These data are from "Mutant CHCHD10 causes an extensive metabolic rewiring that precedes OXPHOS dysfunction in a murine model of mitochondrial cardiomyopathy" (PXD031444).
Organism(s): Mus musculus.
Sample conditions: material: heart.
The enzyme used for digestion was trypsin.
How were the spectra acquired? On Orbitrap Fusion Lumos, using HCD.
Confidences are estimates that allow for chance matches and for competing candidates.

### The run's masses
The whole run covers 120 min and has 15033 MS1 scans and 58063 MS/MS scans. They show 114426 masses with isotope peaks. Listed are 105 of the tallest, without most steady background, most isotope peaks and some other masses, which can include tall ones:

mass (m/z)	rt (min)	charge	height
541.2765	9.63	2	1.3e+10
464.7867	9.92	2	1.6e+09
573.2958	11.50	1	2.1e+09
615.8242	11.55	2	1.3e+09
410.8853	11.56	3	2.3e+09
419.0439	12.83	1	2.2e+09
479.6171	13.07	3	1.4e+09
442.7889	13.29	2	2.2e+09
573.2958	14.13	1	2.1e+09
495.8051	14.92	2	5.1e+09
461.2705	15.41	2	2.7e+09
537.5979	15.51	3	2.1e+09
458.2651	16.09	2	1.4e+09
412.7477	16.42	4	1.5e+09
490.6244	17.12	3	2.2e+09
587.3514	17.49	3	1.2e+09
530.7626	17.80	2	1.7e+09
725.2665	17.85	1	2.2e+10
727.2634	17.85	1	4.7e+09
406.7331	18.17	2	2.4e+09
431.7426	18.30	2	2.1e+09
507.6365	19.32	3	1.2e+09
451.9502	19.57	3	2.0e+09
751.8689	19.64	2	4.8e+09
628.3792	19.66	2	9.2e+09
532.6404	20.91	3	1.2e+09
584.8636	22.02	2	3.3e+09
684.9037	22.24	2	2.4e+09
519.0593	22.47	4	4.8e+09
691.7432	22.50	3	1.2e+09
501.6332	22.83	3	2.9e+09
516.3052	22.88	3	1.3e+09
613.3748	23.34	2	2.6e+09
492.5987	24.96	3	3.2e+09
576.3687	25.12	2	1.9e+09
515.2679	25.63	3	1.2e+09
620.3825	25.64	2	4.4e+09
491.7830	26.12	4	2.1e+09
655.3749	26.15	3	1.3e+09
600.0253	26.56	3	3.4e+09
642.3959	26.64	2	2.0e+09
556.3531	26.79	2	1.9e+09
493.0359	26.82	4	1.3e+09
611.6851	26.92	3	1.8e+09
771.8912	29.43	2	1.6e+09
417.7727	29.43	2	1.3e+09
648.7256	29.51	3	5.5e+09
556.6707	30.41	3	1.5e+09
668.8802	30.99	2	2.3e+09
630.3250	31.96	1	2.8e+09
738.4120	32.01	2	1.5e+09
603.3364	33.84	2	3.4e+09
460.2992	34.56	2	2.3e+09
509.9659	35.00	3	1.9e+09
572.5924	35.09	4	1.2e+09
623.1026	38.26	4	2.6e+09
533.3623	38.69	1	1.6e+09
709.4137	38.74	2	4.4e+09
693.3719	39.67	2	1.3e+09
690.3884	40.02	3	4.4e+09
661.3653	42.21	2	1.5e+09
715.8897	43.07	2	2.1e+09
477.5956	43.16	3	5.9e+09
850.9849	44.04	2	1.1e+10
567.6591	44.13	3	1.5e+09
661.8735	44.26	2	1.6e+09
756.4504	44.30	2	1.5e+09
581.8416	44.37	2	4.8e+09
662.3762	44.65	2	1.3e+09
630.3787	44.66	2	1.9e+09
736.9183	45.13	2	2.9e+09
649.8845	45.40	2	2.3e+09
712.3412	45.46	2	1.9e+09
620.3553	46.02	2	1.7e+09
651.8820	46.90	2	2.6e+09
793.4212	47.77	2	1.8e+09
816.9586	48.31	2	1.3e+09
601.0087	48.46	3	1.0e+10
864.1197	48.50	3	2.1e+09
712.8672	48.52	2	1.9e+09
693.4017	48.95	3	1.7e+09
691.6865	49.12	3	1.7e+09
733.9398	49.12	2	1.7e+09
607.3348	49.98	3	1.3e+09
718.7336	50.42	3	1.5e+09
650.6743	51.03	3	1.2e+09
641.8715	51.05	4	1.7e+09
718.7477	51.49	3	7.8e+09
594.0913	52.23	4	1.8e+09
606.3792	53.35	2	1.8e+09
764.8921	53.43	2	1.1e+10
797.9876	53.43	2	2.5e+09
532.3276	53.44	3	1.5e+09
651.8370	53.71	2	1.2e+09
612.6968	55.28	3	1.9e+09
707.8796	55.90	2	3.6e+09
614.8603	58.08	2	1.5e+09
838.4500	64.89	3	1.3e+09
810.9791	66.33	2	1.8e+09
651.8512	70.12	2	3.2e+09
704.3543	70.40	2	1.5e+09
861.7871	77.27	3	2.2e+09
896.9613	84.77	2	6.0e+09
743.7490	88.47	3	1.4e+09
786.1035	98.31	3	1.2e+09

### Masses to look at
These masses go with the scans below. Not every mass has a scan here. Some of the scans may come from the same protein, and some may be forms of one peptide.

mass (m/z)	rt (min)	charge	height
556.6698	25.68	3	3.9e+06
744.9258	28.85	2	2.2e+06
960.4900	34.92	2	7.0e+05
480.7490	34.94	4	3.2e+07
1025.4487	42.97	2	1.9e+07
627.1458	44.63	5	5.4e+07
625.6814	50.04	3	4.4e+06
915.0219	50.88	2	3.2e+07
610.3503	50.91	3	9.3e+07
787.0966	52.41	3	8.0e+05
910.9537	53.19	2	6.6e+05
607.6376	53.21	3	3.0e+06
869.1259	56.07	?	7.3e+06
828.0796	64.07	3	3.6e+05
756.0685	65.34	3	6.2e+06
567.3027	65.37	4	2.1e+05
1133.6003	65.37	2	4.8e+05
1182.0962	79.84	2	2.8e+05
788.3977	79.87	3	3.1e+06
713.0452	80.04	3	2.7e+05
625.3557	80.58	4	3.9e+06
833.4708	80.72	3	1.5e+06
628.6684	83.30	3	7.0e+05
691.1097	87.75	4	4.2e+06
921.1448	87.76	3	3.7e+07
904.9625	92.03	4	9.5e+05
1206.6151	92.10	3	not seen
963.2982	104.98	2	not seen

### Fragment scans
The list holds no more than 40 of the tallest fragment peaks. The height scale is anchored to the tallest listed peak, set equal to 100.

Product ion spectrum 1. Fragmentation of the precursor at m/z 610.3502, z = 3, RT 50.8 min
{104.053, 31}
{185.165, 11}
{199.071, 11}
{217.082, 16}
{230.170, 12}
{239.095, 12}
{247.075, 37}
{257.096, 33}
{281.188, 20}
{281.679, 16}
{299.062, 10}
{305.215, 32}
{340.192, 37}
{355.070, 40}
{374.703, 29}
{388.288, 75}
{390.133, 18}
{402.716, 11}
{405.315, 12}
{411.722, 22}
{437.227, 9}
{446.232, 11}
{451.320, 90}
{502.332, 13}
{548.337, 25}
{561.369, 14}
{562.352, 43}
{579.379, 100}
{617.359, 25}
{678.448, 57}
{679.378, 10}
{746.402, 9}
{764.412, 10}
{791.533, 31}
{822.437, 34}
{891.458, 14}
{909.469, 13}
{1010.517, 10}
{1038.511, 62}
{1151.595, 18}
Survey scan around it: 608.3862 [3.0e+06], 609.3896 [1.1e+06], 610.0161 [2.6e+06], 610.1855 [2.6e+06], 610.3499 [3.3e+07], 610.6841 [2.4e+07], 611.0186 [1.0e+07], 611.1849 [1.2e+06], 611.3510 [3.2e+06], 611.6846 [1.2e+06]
Ion assignments: 104.053 immonium M, 199.071 internal-SE-H2O, 217.082 internal-SE, 247.075 internal-MD, 257.096 b2-H2O+, 281.679 y2-NH3++, 305.215 intact tag, 390.133 b3+, 402.716 b4-H2O++, 411.722 b4++, 446.232 b5-H2O++, 451.320 y1+, 548.337 internal-DK[+304.2071], 561.369 y2-H2O+, 562.352 y2-NH3+, 579.379 y2+, 678.448 y3+, 679.378 internal-MDK[+304.2071], 764.412 internal-DK[+304.2071]SE, 791.533 y4+, 822.437 b4+, 891.458 b5-H2O+, 909.469 b5+, 1010.517 a6+, 1038.511 b6+, 1151.595 b7+
Ranking:
1. [+42.0106]-TMDK[+304.2071]SELVQK[+304.2071] | confident, 99%

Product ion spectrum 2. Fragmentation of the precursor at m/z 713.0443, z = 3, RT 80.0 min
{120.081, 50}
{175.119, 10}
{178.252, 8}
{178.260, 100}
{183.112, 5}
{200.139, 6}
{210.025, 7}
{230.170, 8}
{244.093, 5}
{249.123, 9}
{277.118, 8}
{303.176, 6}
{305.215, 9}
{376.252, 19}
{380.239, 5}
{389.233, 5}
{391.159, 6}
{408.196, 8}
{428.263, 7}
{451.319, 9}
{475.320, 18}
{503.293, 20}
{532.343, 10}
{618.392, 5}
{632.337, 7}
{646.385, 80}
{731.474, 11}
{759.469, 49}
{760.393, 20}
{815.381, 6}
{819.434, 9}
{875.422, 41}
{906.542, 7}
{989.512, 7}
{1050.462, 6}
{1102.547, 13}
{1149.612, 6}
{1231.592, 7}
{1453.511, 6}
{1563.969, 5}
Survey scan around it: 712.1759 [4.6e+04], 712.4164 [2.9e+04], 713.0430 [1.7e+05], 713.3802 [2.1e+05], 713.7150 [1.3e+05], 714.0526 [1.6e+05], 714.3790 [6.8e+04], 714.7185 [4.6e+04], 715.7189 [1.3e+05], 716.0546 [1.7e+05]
Ion assignments: 120.081 immonium F, 175.119 y1+, 244.093 internal-EN, 249.123 internal-FE-CO, 277.118 internal-FE, 303.176 y2+, 305.215 intact tag, 376.252 b1+, 391.159 internal-FEN, 475.320 b2+, 503.293 y4+, 532.343 b3+, 618.392 a4+, 632.337 y5+, 646.385 b4+, 731.474 a5+, 759.469 b5+, 760.393 y6+, 875.422 y7+, 906.542 b6+, 1102.547 y9+, 1149.612 b8+, 1231.592 y10+
Ranking:
1. [+304.2071]-AVGNIFENIDQESLQR | confident, 99%

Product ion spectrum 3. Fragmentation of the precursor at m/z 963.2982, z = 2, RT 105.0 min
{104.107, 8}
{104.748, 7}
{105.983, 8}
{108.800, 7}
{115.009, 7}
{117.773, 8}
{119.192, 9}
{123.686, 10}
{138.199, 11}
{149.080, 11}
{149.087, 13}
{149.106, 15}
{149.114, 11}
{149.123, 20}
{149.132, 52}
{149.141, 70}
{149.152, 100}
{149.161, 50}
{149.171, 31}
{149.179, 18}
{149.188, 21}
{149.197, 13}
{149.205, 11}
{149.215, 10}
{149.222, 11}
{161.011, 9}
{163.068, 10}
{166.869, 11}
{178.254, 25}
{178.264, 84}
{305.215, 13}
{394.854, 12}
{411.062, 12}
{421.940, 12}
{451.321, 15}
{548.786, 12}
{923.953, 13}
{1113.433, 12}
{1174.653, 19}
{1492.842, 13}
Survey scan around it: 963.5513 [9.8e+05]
Ion assignments: none
Ranking: not identified

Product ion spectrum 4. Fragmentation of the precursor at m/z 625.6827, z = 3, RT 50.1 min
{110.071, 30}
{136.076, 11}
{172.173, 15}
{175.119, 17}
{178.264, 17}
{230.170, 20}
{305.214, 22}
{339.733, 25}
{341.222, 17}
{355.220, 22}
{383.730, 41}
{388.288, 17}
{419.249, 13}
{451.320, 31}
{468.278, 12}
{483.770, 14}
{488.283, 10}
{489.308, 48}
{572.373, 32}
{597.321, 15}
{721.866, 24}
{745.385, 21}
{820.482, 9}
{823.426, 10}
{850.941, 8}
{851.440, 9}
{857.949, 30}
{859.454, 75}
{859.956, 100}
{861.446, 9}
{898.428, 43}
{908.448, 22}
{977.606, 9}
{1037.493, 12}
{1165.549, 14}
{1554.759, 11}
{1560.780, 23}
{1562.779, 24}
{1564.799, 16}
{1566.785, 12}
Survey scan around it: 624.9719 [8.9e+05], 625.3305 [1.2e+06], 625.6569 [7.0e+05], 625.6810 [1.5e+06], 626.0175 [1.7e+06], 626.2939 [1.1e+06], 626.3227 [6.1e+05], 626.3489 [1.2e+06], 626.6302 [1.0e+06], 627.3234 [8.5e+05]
Ion assignments: 136.076 immonium Y, 305.214 intact tag, 339.733 y3++, 451.320 y1+, 468.278 b1+, 489.308 y6++, 597.321 b2+, 898.428 b4+, 977.606 y6+
Ranking:
1. [+304.2071]-YEWDVAEARK[+304.2071] | confident, 99%

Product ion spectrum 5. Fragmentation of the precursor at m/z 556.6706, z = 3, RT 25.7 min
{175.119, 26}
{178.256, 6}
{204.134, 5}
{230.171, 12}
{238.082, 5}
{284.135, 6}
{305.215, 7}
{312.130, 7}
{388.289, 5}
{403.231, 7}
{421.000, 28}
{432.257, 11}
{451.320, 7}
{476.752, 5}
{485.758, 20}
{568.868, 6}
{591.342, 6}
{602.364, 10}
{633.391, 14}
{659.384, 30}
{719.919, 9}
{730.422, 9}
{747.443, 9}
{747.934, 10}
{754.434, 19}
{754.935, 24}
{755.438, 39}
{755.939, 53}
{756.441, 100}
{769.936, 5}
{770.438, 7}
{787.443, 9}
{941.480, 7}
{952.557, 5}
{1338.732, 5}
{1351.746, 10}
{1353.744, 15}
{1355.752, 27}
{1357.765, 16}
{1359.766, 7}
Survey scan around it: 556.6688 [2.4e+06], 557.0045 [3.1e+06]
Ion assignments: 175.119 y1+, 305.215 intact tag, 403.231 y3+, 568.868 b5++, 591.342 b3+, 633.391 b6++, 747.443 b8++
Ranking:
1. [+304.2071]-TGQIK[+304.2071]EVER | probable, 90%

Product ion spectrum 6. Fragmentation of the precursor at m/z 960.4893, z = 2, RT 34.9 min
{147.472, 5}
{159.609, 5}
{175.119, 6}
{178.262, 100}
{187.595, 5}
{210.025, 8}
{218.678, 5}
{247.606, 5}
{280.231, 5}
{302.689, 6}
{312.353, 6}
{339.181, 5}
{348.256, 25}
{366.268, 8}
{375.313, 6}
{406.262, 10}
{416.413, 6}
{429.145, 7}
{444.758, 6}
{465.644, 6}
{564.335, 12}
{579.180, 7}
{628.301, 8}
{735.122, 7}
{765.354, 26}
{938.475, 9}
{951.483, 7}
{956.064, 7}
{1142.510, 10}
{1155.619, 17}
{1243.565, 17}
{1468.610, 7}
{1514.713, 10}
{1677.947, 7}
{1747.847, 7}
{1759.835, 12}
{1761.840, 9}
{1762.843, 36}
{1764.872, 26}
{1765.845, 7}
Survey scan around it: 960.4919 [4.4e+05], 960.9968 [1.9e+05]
Ion assignments: 175.119 y1+, 406.262 b1+, 564.335 b3+, 628.301 y5+, 765.354 y6+, 951.483 precursor-H2O++, 1142.510 y9+, 1155.619 b8+, 1243.565 y10+, 1514.713 y13+
Ranking:
1. [+304.2071]-TGTITTFEHAHNMR | confident, 99%

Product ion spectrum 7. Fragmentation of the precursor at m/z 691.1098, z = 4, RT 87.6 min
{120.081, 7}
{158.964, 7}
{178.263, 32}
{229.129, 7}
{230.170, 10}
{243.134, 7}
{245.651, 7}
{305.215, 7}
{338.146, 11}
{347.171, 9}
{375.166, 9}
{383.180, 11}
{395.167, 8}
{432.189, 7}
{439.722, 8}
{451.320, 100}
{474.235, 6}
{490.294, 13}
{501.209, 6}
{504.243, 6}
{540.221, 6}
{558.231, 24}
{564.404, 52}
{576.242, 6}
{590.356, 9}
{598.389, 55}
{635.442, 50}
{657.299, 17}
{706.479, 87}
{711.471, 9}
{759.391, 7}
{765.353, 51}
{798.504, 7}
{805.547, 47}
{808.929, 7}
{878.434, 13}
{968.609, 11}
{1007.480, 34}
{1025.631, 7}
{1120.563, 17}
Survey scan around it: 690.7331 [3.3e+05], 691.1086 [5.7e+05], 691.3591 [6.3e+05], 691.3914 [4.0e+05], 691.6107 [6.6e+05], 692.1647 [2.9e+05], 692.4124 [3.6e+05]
Ion assignments: 120.081 immonium F, 305.215 intact tag, 451.320 y1+, 490.294 b2+, 598.389 y2+, 711.471 y3+, 765.353 b4+, 798.504 y4+, 878.434 b5+, 1007.480 b6+, 1120.563 b7+
Ranking:
1. [+304.2071]-GQC[+57.0215]DLELINVC[+57.0215]NENSLFK[+304.2071] | confident, 99%

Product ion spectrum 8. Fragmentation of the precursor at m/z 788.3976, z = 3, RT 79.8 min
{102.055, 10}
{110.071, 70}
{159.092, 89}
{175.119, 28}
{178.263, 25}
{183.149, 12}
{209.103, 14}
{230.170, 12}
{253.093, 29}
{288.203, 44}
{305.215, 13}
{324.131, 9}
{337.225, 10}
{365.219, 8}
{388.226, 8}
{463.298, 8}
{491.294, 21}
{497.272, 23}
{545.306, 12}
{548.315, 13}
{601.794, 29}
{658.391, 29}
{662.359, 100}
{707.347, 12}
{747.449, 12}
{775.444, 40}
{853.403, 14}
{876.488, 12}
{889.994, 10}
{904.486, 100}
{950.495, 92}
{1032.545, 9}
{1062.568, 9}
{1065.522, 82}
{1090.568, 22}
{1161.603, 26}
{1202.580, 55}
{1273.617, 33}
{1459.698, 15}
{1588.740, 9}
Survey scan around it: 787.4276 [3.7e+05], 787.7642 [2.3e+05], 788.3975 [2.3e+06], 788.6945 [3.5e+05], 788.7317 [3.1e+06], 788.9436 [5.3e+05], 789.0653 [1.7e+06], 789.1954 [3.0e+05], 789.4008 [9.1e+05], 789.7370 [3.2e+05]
Ion assignments: 102.055 immonium E, 110.071 immonium H, 159.092 immonium W, 175.119 y1+, 209.103 internal-AH, 253.093 internal-HD, 288.203 y2+, 305.215 intact tag, 324.131 internal-AHD, 463.298 a1+, 491.294 b1+, 545.306 y4+, 548.315 b2+, 601.794 y9++, 658.391 y5+, 662.359 b3+, 707.347 b9++, 747.449 a4+, 775.444 b4+, 853.403 b11++, 876.488 a5+, 904.486 b5+, 950.495 y7+, 1062.568 a6+, 1065.522 y8+, 1090.568 b6+, 1161.603 b7+, 1202.580 y9+, 1273.617 y10+, 1459.698 y11+, 1588.740 y12+
Ranking:
1. [+304.2071]-WGNIEWAHDYELQELR | confident, 99%

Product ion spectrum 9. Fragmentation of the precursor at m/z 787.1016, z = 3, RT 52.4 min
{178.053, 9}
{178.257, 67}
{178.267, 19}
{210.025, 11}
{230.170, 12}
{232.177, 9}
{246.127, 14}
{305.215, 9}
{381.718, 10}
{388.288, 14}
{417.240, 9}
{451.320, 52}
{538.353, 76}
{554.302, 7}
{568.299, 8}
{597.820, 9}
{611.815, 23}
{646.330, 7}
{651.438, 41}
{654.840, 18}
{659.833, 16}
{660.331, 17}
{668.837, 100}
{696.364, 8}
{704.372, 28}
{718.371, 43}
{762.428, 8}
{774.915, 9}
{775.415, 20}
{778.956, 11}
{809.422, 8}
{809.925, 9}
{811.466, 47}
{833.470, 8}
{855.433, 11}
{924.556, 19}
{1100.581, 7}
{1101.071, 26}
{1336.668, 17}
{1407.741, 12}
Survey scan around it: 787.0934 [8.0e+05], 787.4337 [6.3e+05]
Ion assignments: 305.215 intact tag, 451.320 y1+, 538.353 y2+, 568.299 b7++, 611.815 b8++, 651.438 y3+, 659.833 b9-H2O++, 660.331 b9-NH3++, 668.837 b9++, 718.371 b10++, 774.915 b11++, 811.466 y4+, 924.556 y5+, 1336.668 b9+
Ranking:
1. [+304.2071]-RETVSEESNVLC[+57.0215]LSK[+304.2071] | confident, 99%

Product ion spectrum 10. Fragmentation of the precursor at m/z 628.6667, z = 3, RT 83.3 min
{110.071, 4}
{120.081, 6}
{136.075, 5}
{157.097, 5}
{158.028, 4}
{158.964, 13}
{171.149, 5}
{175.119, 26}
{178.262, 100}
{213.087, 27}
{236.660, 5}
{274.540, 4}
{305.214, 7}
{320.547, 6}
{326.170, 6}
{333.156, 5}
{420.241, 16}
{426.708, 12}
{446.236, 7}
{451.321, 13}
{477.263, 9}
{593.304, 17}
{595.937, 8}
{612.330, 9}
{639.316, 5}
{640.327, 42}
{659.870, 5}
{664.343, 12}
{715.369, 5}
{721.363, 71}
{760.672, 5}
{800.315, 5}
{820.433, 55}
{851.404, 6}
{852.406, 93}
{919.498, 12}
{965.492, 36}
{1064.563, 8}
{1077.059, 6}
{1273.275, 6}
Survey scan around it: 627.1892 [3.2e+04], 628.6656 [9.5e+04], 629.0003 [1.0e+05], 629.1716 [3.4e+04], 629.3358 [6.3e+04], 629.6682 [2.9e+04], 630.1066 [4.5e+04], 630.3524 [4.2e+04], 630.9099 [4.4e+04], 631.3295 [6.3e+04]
Ion assignments: 120.081 immonium F, 136.075 immonium Y, 157.097 internal-VG, 175.119 y1+, 213.087 internal-PD, 305.214 intact tag, 326.170 internal-PDL, 333.156 internal-GAFG, 420.241 b1+, 446.236 y4+, 477.263 b2+, 593.304 y5+, 612.330 a3+, 640.327 b3+, 664.343 y6+, 721.363 y7+, 820.433 y8+, 852.406 b5+, 919.498 y9+, 965.492 b6+, 1064.563 b7+
Ranking:
1. [+304.2071]-N[+0.9840]GYPDLVVGAFGVDR | confident, 99%

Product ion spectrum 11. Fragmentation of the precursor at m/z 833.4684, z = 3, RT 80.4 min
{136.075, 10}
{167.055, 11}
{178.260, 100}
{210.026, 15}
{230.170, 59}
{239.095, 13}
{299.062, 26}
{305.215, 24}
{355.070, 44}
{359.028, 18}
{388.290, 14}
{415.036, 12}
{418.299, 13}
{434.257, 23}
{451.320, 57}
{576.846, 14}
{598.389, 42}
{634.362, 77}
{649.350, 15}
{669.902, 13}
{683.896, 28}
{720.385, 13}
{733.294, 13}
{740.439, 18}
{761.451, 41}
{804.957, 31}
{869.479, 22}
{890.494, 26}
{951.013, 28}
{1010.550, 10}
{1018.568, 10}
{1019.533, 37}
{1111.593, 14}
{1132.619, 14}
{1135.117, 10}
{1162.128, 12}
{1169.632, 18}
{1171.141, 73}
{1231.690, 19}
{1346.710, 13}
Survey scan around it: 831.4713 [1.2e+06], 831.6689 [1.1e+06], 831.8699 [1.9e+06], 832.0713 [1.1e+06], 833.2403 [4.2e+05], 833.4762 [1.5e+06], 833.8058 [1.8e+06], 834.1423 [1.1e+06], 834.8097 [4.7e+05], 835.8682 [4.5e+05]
Ion assignments: 136.075 immonium Y, 305.215 intact tag, 434.257 b1+, 451.320 y1+, 576.846 b5++, 598.389 y2+, 634.362 b6++, 649.350 b3+, 683.896 b7++, 720.385 b4+, 740.439 b8++, 761.451 y3+, 804.957 b9++, 869.479 b10++, 890.494 y4+, 951.013 b11++, 1019.533 y5+, 1132.619 y6+, 1231.690 y7+, 1346.710 y8+
Ranking:
1. [+304.2071]-ESQAK[+304.2071]DVIEEYFK[+304.2071] | confident, 99%

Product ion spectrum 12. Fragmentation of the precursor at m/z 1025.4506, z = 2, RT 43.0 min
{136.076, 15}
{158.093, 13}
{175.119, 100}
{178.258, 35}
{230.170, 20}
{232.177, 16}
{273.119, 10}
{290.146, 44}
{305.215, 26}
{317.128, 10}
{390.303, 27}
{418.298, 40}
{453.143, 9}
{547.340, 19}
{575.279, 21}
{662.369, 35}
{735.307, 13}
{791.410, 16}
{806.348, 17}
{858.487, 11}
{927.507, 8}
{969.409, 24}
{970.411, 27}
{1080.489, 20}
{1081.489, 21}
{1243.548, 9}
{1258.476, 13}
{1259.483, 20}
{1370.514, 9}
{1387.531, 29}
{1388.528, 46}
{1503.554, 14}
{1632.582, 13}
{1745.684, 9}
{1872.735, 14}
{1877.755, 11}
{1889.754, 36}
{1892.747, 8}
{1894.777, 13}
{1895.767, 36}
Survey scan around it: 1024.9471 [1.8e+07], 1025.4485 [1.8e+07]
Ion assignments: none
Ranking: none found
A peptide near this m/z would explain some peaks: [+304.2071]-LEDEC[+57.0215]EYAC[+57.0215]GVEDR [z=2] - 175.119 y1+, 290.146 y2+, 547.340 b2+, 575.279 y5+, 662.369 b3+, 735.307 y6+, 791.410 b4+, 806.348 y7+, 969.409 y8+, 1080.489 b6+, 1243.548 b7+, 1258.476 y10+, 1387.531 y11+

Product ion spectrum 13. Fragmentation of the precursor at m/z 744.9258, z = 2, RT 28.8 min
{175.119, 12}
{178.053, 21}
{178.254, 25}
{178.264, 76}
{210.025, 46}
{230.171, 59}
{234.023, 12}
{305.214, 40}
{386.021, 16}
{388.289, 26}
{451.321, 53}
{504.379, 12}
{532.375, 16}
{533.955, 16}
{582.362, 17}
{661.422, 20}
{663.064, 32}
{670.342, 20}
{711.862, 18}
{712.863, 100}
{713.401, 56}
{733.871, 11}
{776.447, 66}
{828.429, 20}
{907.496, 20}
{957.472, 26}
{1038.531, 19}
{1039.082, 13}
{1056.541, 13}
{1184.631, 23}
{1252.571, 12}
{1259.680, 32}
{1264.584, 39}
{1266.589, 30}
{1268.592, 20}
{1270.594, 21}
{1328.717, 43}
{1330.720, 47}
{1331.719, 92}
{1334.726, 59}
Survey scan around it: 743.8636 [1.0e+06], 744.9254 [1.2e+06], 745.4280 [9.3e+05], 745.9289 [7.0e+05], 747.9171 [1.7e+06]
Ion assignments: 305.214 intact tag, 451.321 y1+, 504.379 a2+, 532.375 b2+, 582.362 y2+, 661.422 b3+, 713.401 y3+, 776.447 b4+, 828.429 y4+, 907.496 b5+, 957.472 y5+, 1038.531 b6+, 1056.541 y6+
Ranking:
1. K[+304.2071]VEDMMK[+304.2071] | likely, 75%
2. [+304.2071]-KVEDMMK[+304.2071] | unlikely, 20%

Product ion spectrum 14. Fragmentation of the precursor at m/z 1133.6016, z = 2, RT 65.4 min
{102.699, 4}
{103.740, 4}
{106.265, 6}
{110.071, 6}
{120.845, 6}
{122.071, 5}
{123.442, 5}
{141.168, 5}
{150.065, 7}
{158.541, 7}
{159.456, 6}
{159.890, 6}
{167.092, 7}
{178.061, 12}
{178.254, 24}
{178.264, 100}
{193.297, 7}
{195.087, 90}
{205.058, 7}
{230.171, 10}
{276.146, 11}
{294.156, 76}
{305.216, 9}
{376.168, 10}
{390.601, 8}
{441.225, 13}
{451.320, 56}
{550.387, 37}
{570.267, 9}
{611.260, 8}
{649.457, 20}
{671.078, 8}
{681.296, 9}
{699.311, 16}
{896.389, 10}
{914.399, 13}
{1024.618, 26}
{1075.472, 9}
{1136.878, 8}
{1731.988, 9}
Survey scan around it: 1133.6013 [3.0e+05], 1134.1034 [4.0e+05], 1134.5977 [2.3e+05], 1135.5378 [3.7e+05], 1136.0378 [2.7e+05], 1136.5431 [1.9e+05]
Ion assignments: 110.071 immonium H, 167.092 a2+, 195.087 b2+, 276.146 b3-H2O+, 294.156 b3+, 305.216 intact tag, 376.168 internal-PMF, 441.225 b4+, 451.320 y1+, 550.387 y2+, 570.267 b5+, 649.457 y3+, 681.296 b6-H2O+, 699.311 b6+, 896.389 b8-H2O+, 914.399 b8+, 1024.618 y6+
Ranking:
1. GHVFEESQVAGTPMFVVK[+304.2071] | confident, 99%

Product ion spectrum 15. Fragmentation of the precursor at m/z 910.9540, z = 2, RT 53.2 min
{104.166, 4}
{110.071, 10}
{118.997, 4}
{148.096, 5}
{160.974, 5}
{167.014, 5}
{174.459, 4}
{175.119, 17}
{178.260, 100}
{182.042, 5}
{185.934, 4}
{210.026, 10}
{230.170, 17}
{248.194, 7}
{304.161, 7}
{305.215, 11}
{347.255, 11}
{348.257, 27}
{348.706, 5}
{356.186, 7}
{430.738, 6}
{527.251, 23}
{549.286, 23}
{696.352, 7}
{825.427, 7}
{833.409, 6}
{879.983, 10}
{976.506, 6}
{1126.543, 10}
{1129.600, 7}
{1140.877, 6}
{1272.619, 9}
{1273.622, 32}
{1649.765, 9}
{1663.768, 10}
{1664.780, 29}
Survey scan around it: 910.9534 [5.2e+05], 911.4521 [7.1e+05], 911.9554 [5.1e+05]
Ion assignments: 110.071 immonium H, 175.119 y1+, 305.215 intact tag, 527.251 b6++, 549.286 b2+, 696.352 b3+, 825.427 y7+, 833.409 b4+, 1272.619 y10+
Ranking:
1. [+304.2071]-EDFHYGMVVTYR | confident, 99%

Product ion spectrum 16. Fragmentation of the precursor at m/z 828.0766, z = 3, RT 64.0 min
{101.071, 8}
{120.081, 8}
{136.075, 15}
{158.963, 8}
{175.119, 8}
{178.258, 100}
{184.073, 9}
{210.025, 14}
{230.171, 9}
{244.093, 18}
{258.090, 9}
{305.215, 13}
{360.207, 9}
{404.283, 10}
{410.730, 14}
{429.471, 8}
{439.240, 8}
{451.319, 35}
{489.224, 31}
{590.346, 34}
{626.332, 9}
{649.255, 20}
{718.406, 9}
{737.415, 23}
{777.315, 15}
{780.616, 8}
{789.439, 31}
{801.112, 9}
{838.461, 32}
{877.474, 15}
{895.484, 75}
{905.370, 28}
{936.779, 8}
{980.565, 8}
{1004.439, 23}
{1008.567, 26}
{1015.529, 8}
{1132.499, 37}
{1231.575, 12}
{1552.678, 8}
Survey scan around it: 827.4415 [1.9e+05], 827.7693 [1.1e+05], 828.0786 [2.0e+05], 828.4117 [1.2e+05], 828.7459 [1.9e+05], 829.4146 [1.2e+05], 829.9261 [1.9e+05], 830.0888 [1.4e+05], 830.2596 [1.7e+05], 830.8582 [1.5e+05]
Ion assignments: 101.071 immonium Q, 120.081 immonium F, 175.119 y1+, 244.093 internal-QD, 258.090 internal-C[+57.0215]P, 305.215 intact tag, 404.283 b1+, 489.224 y4+, 590.346 b3+, 649.255 y5+, 737.415 b4+, 777.315 y6+, 838.461 b5+, 877.474 b6-H2O+, 895.484 b6+, 905.370 y7+, 1004.439 y8+, 1008.567 b7+, 1132.499 y9+, 1231.575 y10+
Ranking:
1. [+304.2071]-VADFTGIQDVQVQQC[+57.0215]PC[+57.0215]GR | confident, 99%

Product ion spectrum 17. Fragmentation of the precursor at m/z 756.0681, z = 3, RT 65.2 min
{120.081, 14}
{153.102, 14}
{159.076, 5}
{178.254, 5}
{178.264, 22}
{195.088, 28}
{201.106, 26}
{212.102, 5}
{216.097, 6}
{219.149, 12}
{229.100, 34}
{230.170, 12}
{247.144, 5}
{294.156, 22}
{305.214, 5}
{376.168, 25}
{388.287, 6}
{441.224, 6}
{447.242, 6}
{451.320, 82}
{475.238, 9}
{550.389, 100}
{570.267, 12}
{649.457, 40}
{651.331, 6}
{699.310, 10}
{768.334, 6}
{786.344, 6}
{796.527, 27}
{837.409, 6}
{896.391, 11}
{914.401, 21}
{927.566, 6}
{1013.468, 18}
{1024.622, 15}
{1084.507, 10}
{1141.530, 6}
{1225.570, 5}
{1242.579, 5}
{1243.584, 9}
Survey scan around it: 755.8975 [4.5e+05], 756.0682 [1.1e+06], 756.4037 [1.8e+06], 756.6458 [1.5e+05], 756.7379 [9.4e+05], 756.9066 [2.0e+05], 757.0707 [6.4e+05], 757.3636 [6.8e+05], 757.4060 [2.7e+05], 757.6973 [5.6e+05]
Same neutral mass as scan 14, at another charge and at about the same time. Shared peaks include scan 14's b4+, b5+, b6+, b8+, y1+, y2+, y3+ and y6+.
Ion assignments: 120.081 immonium F, 159.076 internal-GT, 195.088 b2+, 201.106 internal-PM-CO, 216.097 internal-SQ, 219.149 internal-VF-CO, 229.100 internal-PM, 247.144 internal-VF, 294.156 b3+, 305.214 intact tag, 376.168 internal-PMF, 441.224 b4+, 451.320 y1+, 475.238 internal-PMFV, 550.389 y2+, 570.267 b5+, 649.457 y3+, 699.310 b6+, 768.334 b7-H2O+, 786.344 b7+, 796.527 y4+, 896.391 b8-H2O+, 914.401 b8+, 927.566 y5+, 1013.468 b9+, 1024.622 y6+, 1084.507 b10+, 1141.530 b11+, 1242.579 b12+
Ranking:
1. GHVFEESQVAGTPMFVVK[+304.2071] | confident, 99%

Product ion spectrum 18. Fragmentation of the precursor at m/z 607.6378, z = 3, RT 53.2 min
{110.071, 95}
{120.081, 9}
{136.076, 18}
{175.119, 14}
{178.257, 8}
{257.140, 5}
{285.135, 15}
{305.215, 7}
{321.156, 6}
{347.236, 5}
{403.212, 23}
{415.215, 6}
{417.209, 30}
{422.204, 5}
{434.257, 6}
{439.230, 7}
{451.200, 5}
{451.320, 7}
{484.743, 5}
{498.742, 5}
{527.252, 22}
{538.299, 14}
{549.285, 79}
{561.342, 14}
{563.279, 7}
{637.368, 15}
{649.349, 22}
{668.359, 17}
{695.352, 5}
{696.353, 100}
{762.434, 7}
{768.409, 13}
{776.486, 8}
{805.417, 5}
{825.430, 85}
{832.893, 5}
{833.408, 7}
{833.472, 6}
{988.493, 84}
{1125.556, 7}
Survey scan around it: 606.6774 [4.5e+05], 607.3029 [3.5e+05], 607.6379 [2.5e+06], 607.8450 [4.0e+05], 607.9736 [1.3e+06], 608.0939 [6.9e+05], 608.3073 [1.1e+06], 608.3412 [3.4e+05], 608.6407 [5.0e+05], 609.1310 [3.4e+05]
Same neutral mass as scan 15, in a different charge state and at about the same time. The peaks in common include that scan's b2+, b3+, b4+, b6++, y1+ and y7+.
Ion assignments: 110.071 immonium H, 120.081 immonium F, 136.076 immonium Y, 175.119 y1+, 257.140 internal-FH-CO, 285.135 internal-FH, 305.215 intact tag, 321.156 y2-NH3+, 417.209 b4++, 422.204 y3-NH3+, 434.257 b1+, 439.230 y3+, 451.200 internal-YGMV, 498.742 b5++, 527.252 b6++, 538.299 y4+, 549.285 b2+, 563.279 y9++, 637.368 y5+, 668.359 a3+, 696.353 b3+, 768.409 y6+, 805.417 a4+, 825.430 y7+, 833.408 b4+, 988.493 y8+, 1125.556 y9+
Ranking:
1. [+304.2071]-EDFHYGMVVTYR | confident, 99%

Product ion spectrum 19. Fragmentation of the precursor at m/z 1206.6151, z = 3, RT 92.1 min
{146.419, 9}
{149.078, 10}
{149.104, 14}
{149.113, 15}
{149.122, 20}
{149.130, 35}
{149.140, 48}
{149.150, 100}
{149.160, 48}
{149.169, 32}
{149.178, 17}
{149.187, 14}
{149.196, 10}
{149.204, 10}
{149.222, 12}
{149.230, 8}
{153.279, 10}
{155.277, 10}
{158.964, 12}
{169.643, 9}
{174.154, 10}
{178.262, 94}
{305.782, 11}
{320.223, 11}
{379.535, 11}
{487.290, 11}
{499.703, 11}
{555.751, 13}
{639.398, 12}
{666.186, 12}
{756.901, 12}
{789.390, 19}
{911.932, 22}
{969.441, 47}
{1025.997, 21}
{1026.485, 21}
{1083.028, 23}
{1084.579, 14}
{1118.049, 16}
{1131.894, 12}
Ion assignments: 487.290 b6++, 639.398 y3+, 789.390 b12++, 911.932 b14++, 969.441 b15++, 1084.579 y7+, 1118.049 b18++
Ranking:
1. [+304.2071]-ILGRNDDDSSEAMNDILAQVATNTETSK[+304.2071] with an M+1 precursor | probable, 90%

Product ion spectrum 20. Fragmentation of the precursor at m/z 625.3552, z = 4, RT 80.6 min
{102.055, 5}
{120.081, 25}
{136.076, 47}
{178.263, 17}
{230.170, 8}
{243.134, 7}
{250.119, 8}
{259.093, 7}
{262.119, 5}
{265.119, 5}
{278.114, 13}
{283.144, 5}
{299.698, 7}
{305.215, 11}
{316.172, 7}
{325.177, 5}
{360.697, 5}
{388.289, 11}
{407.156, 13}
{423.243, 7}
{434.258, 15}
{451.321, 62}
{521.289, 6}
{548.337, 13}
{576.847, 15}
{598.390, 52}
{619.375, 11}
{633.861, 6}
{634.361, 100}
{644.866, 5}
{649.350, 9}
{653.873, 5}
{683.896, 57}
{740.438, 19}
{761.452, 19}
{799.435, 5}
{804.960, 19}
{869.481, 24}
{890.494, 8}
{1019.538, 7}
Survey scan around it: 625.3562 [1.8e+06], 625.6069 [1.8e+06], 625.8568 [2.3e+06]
The same neutral mass as scan 11, at another charge and at about the same time. Shared peaks include scan 11's b8++, b9++, b10++, y1+, y2+, y3+, y4+ and y5+.
Ion assignments: 102.055 immonium E, 120.081 immonium F, 136.076 immonium Y, 243.134 internal-IE, 259.093 internal-EE, 299.698 y2++, 305.215 intact tag, 434.258 b1+, 451.321 y1+, 521.289 b2+, 548.337 internal-K[+304.2071]D, 576.847 b5++, 598.390 y2+, 619.375 internal-AK[+304.2071]D, 634.361 b6++, 649.350 b3+, 683.896 b7++, 740.438 b8++, 761.452 y3+, 804.960 b9++, 869.481 b10++, 890.494 y4+, 1019.538 y5+
Ranking:
1. [+304.2071]-ESQAK[+304.2071]DVIEEYFK[+304.2071] | confident, 99%

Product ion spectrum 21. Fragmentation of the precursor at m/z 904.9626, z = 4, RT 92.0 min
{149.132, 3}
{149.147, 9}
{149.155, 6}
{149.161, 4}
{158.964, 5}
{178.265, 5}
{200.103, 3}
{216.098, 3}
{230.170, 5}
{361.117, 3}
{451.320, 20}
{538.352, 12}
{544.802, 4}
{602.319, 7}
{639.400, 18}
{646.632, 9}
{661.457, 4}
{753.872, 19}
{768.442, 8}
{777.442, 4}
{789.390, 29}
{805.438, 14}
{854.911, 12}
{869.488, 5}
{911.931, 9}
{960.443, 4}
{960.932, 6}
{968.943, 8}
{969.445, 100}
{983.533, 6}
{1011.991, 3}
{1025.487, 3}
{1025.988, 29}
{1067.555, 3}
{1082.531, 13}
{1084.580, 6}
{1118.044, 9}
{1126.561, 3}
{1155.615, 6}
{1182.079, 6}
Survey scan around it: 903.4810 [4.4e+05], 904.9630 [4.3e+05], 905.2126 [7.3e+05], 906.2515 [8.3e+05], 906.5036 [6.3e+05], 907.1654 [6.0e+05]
Ion assignments: 200.103 internal-AQ, 216.098 internal-TN, 361.117 internal-MND, 451.320 y1+, 538.352 y2+, 544.802 b7++, 602.319 b8++, 639.400 y3+, 753.872 b11++, 768.442 y4+, 789.390 b12++, 854.911 b13++, 869.488 y5+, 911.931 b14++, 960.443 b15-H2O++, 960.932 b15-NH3++, 969.445 b15++, 983.533 y6+, 1025.988 b16++, 1067.555 y7-NH3+, 1082.531 b17++, 1084.580 y7+, 1118.044 b18++, 1155.615 y8+, 1182.079 b19++
Ranking:
1. [+304.2071]-ILGRNDDDSSEAMNDILAQVATNTETSK[+304.2071] | confident, 99%

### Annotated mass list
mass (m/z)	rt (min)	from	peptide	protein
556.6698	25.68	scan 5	[+304.2071]-TGQIK[+304.2071]EVER	Cltc
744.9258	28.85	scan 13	K[+304.2071]VEDMMK[+304.2071] (site uncertain)	Eef2
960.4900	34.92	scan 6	[+304.2071]-TGTITTFEHAHNMR	Eef2
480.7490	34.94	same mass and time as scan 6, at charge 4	[+304.2071]-TGTITTFEHAHNMR	Eef2
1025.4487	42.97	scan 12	unknown	-
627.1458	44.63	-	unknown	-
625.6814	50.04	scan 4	[+304.2071]-YEWDVAEARK[+304.2071]	Eef2
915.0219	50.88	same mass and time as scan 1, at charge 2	[+42.0106]-TMDK[+304.2071]SELVQK[+304.2071]	Ywhab
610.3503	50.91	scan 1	[+42.0106]-TMDK[+304.2071]SELVQK[+304.2071]	Ywhab
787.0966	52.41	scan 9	[+304.2071]-RETVSEESNVLC[+57.0215]LSK[+304.2071]	Eef2
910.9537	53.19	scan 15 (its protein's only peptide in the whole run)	[+304.2071]-EDFHYGMVVTYR	Cr1l (rests on one peptide)
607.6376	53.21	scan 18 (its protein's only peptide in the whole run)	[+304.2071]-EDFHYGMVVTYR	Cr1l (rests on one peptide)
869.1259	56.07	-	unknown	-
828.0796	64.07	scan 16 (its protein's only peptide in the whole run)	[+304.2071]-VADFTGIQDVQVQQC[+57.0215]PC[+57.0215]GR	Lrrc14b (rests on one peptide)
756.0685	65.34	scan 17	GHVFEESQVAGTPMFVVK[+304.2071]	Eef2
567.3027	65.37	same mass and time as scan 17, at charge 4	GHVFEESQVAGTPMFVVK[+304.2071]	Eef2
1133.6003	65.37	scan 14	GHVFEESQVAGTPMFVVK[+304.2071]	Eef2
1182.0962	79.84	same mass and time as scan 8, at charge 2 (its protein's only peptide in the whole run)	[+304.2071]-WGNIEWAHDYELQELR	Atpaf2 (rests on one peptide)
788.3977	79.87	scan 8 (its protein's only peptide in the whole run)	[+304.2071]-WGNIEWAHDYELQELR	Atpaf2 (rests on one peptide)
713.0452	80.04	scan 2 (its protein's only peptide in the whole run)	[+304.2071]-AVGNIFENIDQESLQR	Tcim (rests on one peptide)
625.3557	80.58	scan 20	[+304.2071]-ESQAK[+304.2071]DVIEEYFK[+304.2071]	Rps12
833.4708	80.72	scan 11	[+304.2071]-ESQAK[+304.2071]DVIEEYFK[+304.2071]	Rps12
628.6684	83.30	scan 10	[+304.2071]-N[+0.9840]GYPDLVVGAFGVDR	Itgav
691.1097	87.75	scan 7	[+304.2071]-GQC[+57.0215]DLELINVC[+57.0215]NENSLFK[+304.2071]	Cltc
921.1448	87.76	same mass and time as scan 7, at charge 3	[+304.2071]-GQC[+57.0215]DLELINVC[+57.0215]NENSLFK[+304.2071]	Cltc
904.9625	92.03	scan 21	[+304.2071]-ILGRNDDDSSEAMNDILAQVATNTETSK[+304.2071]	Ap1g1
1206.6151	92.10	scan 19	[+304.2071]-ILGRNDDDSSEAMNDILAQVATNTETSK[+304.2071] with an M+1 precursor	Ap1g1
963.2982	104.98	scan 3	unknown	-

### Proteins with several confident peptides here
- Scans 4, 6, 9, 13, 14 and 17: 5 peptides of Elongation factor 2 (Eef2, P58252). These scans cover residues 252-258, 482-495, 580-594, 639-648 and 768-785 of its 858 residues.
- Scans 5 and 7: 2 peptides of Clathrin heavy chain 1 (Cltc, Q68FD5). These scans cover residues 738-746 and 924-941 of its 1675 residues.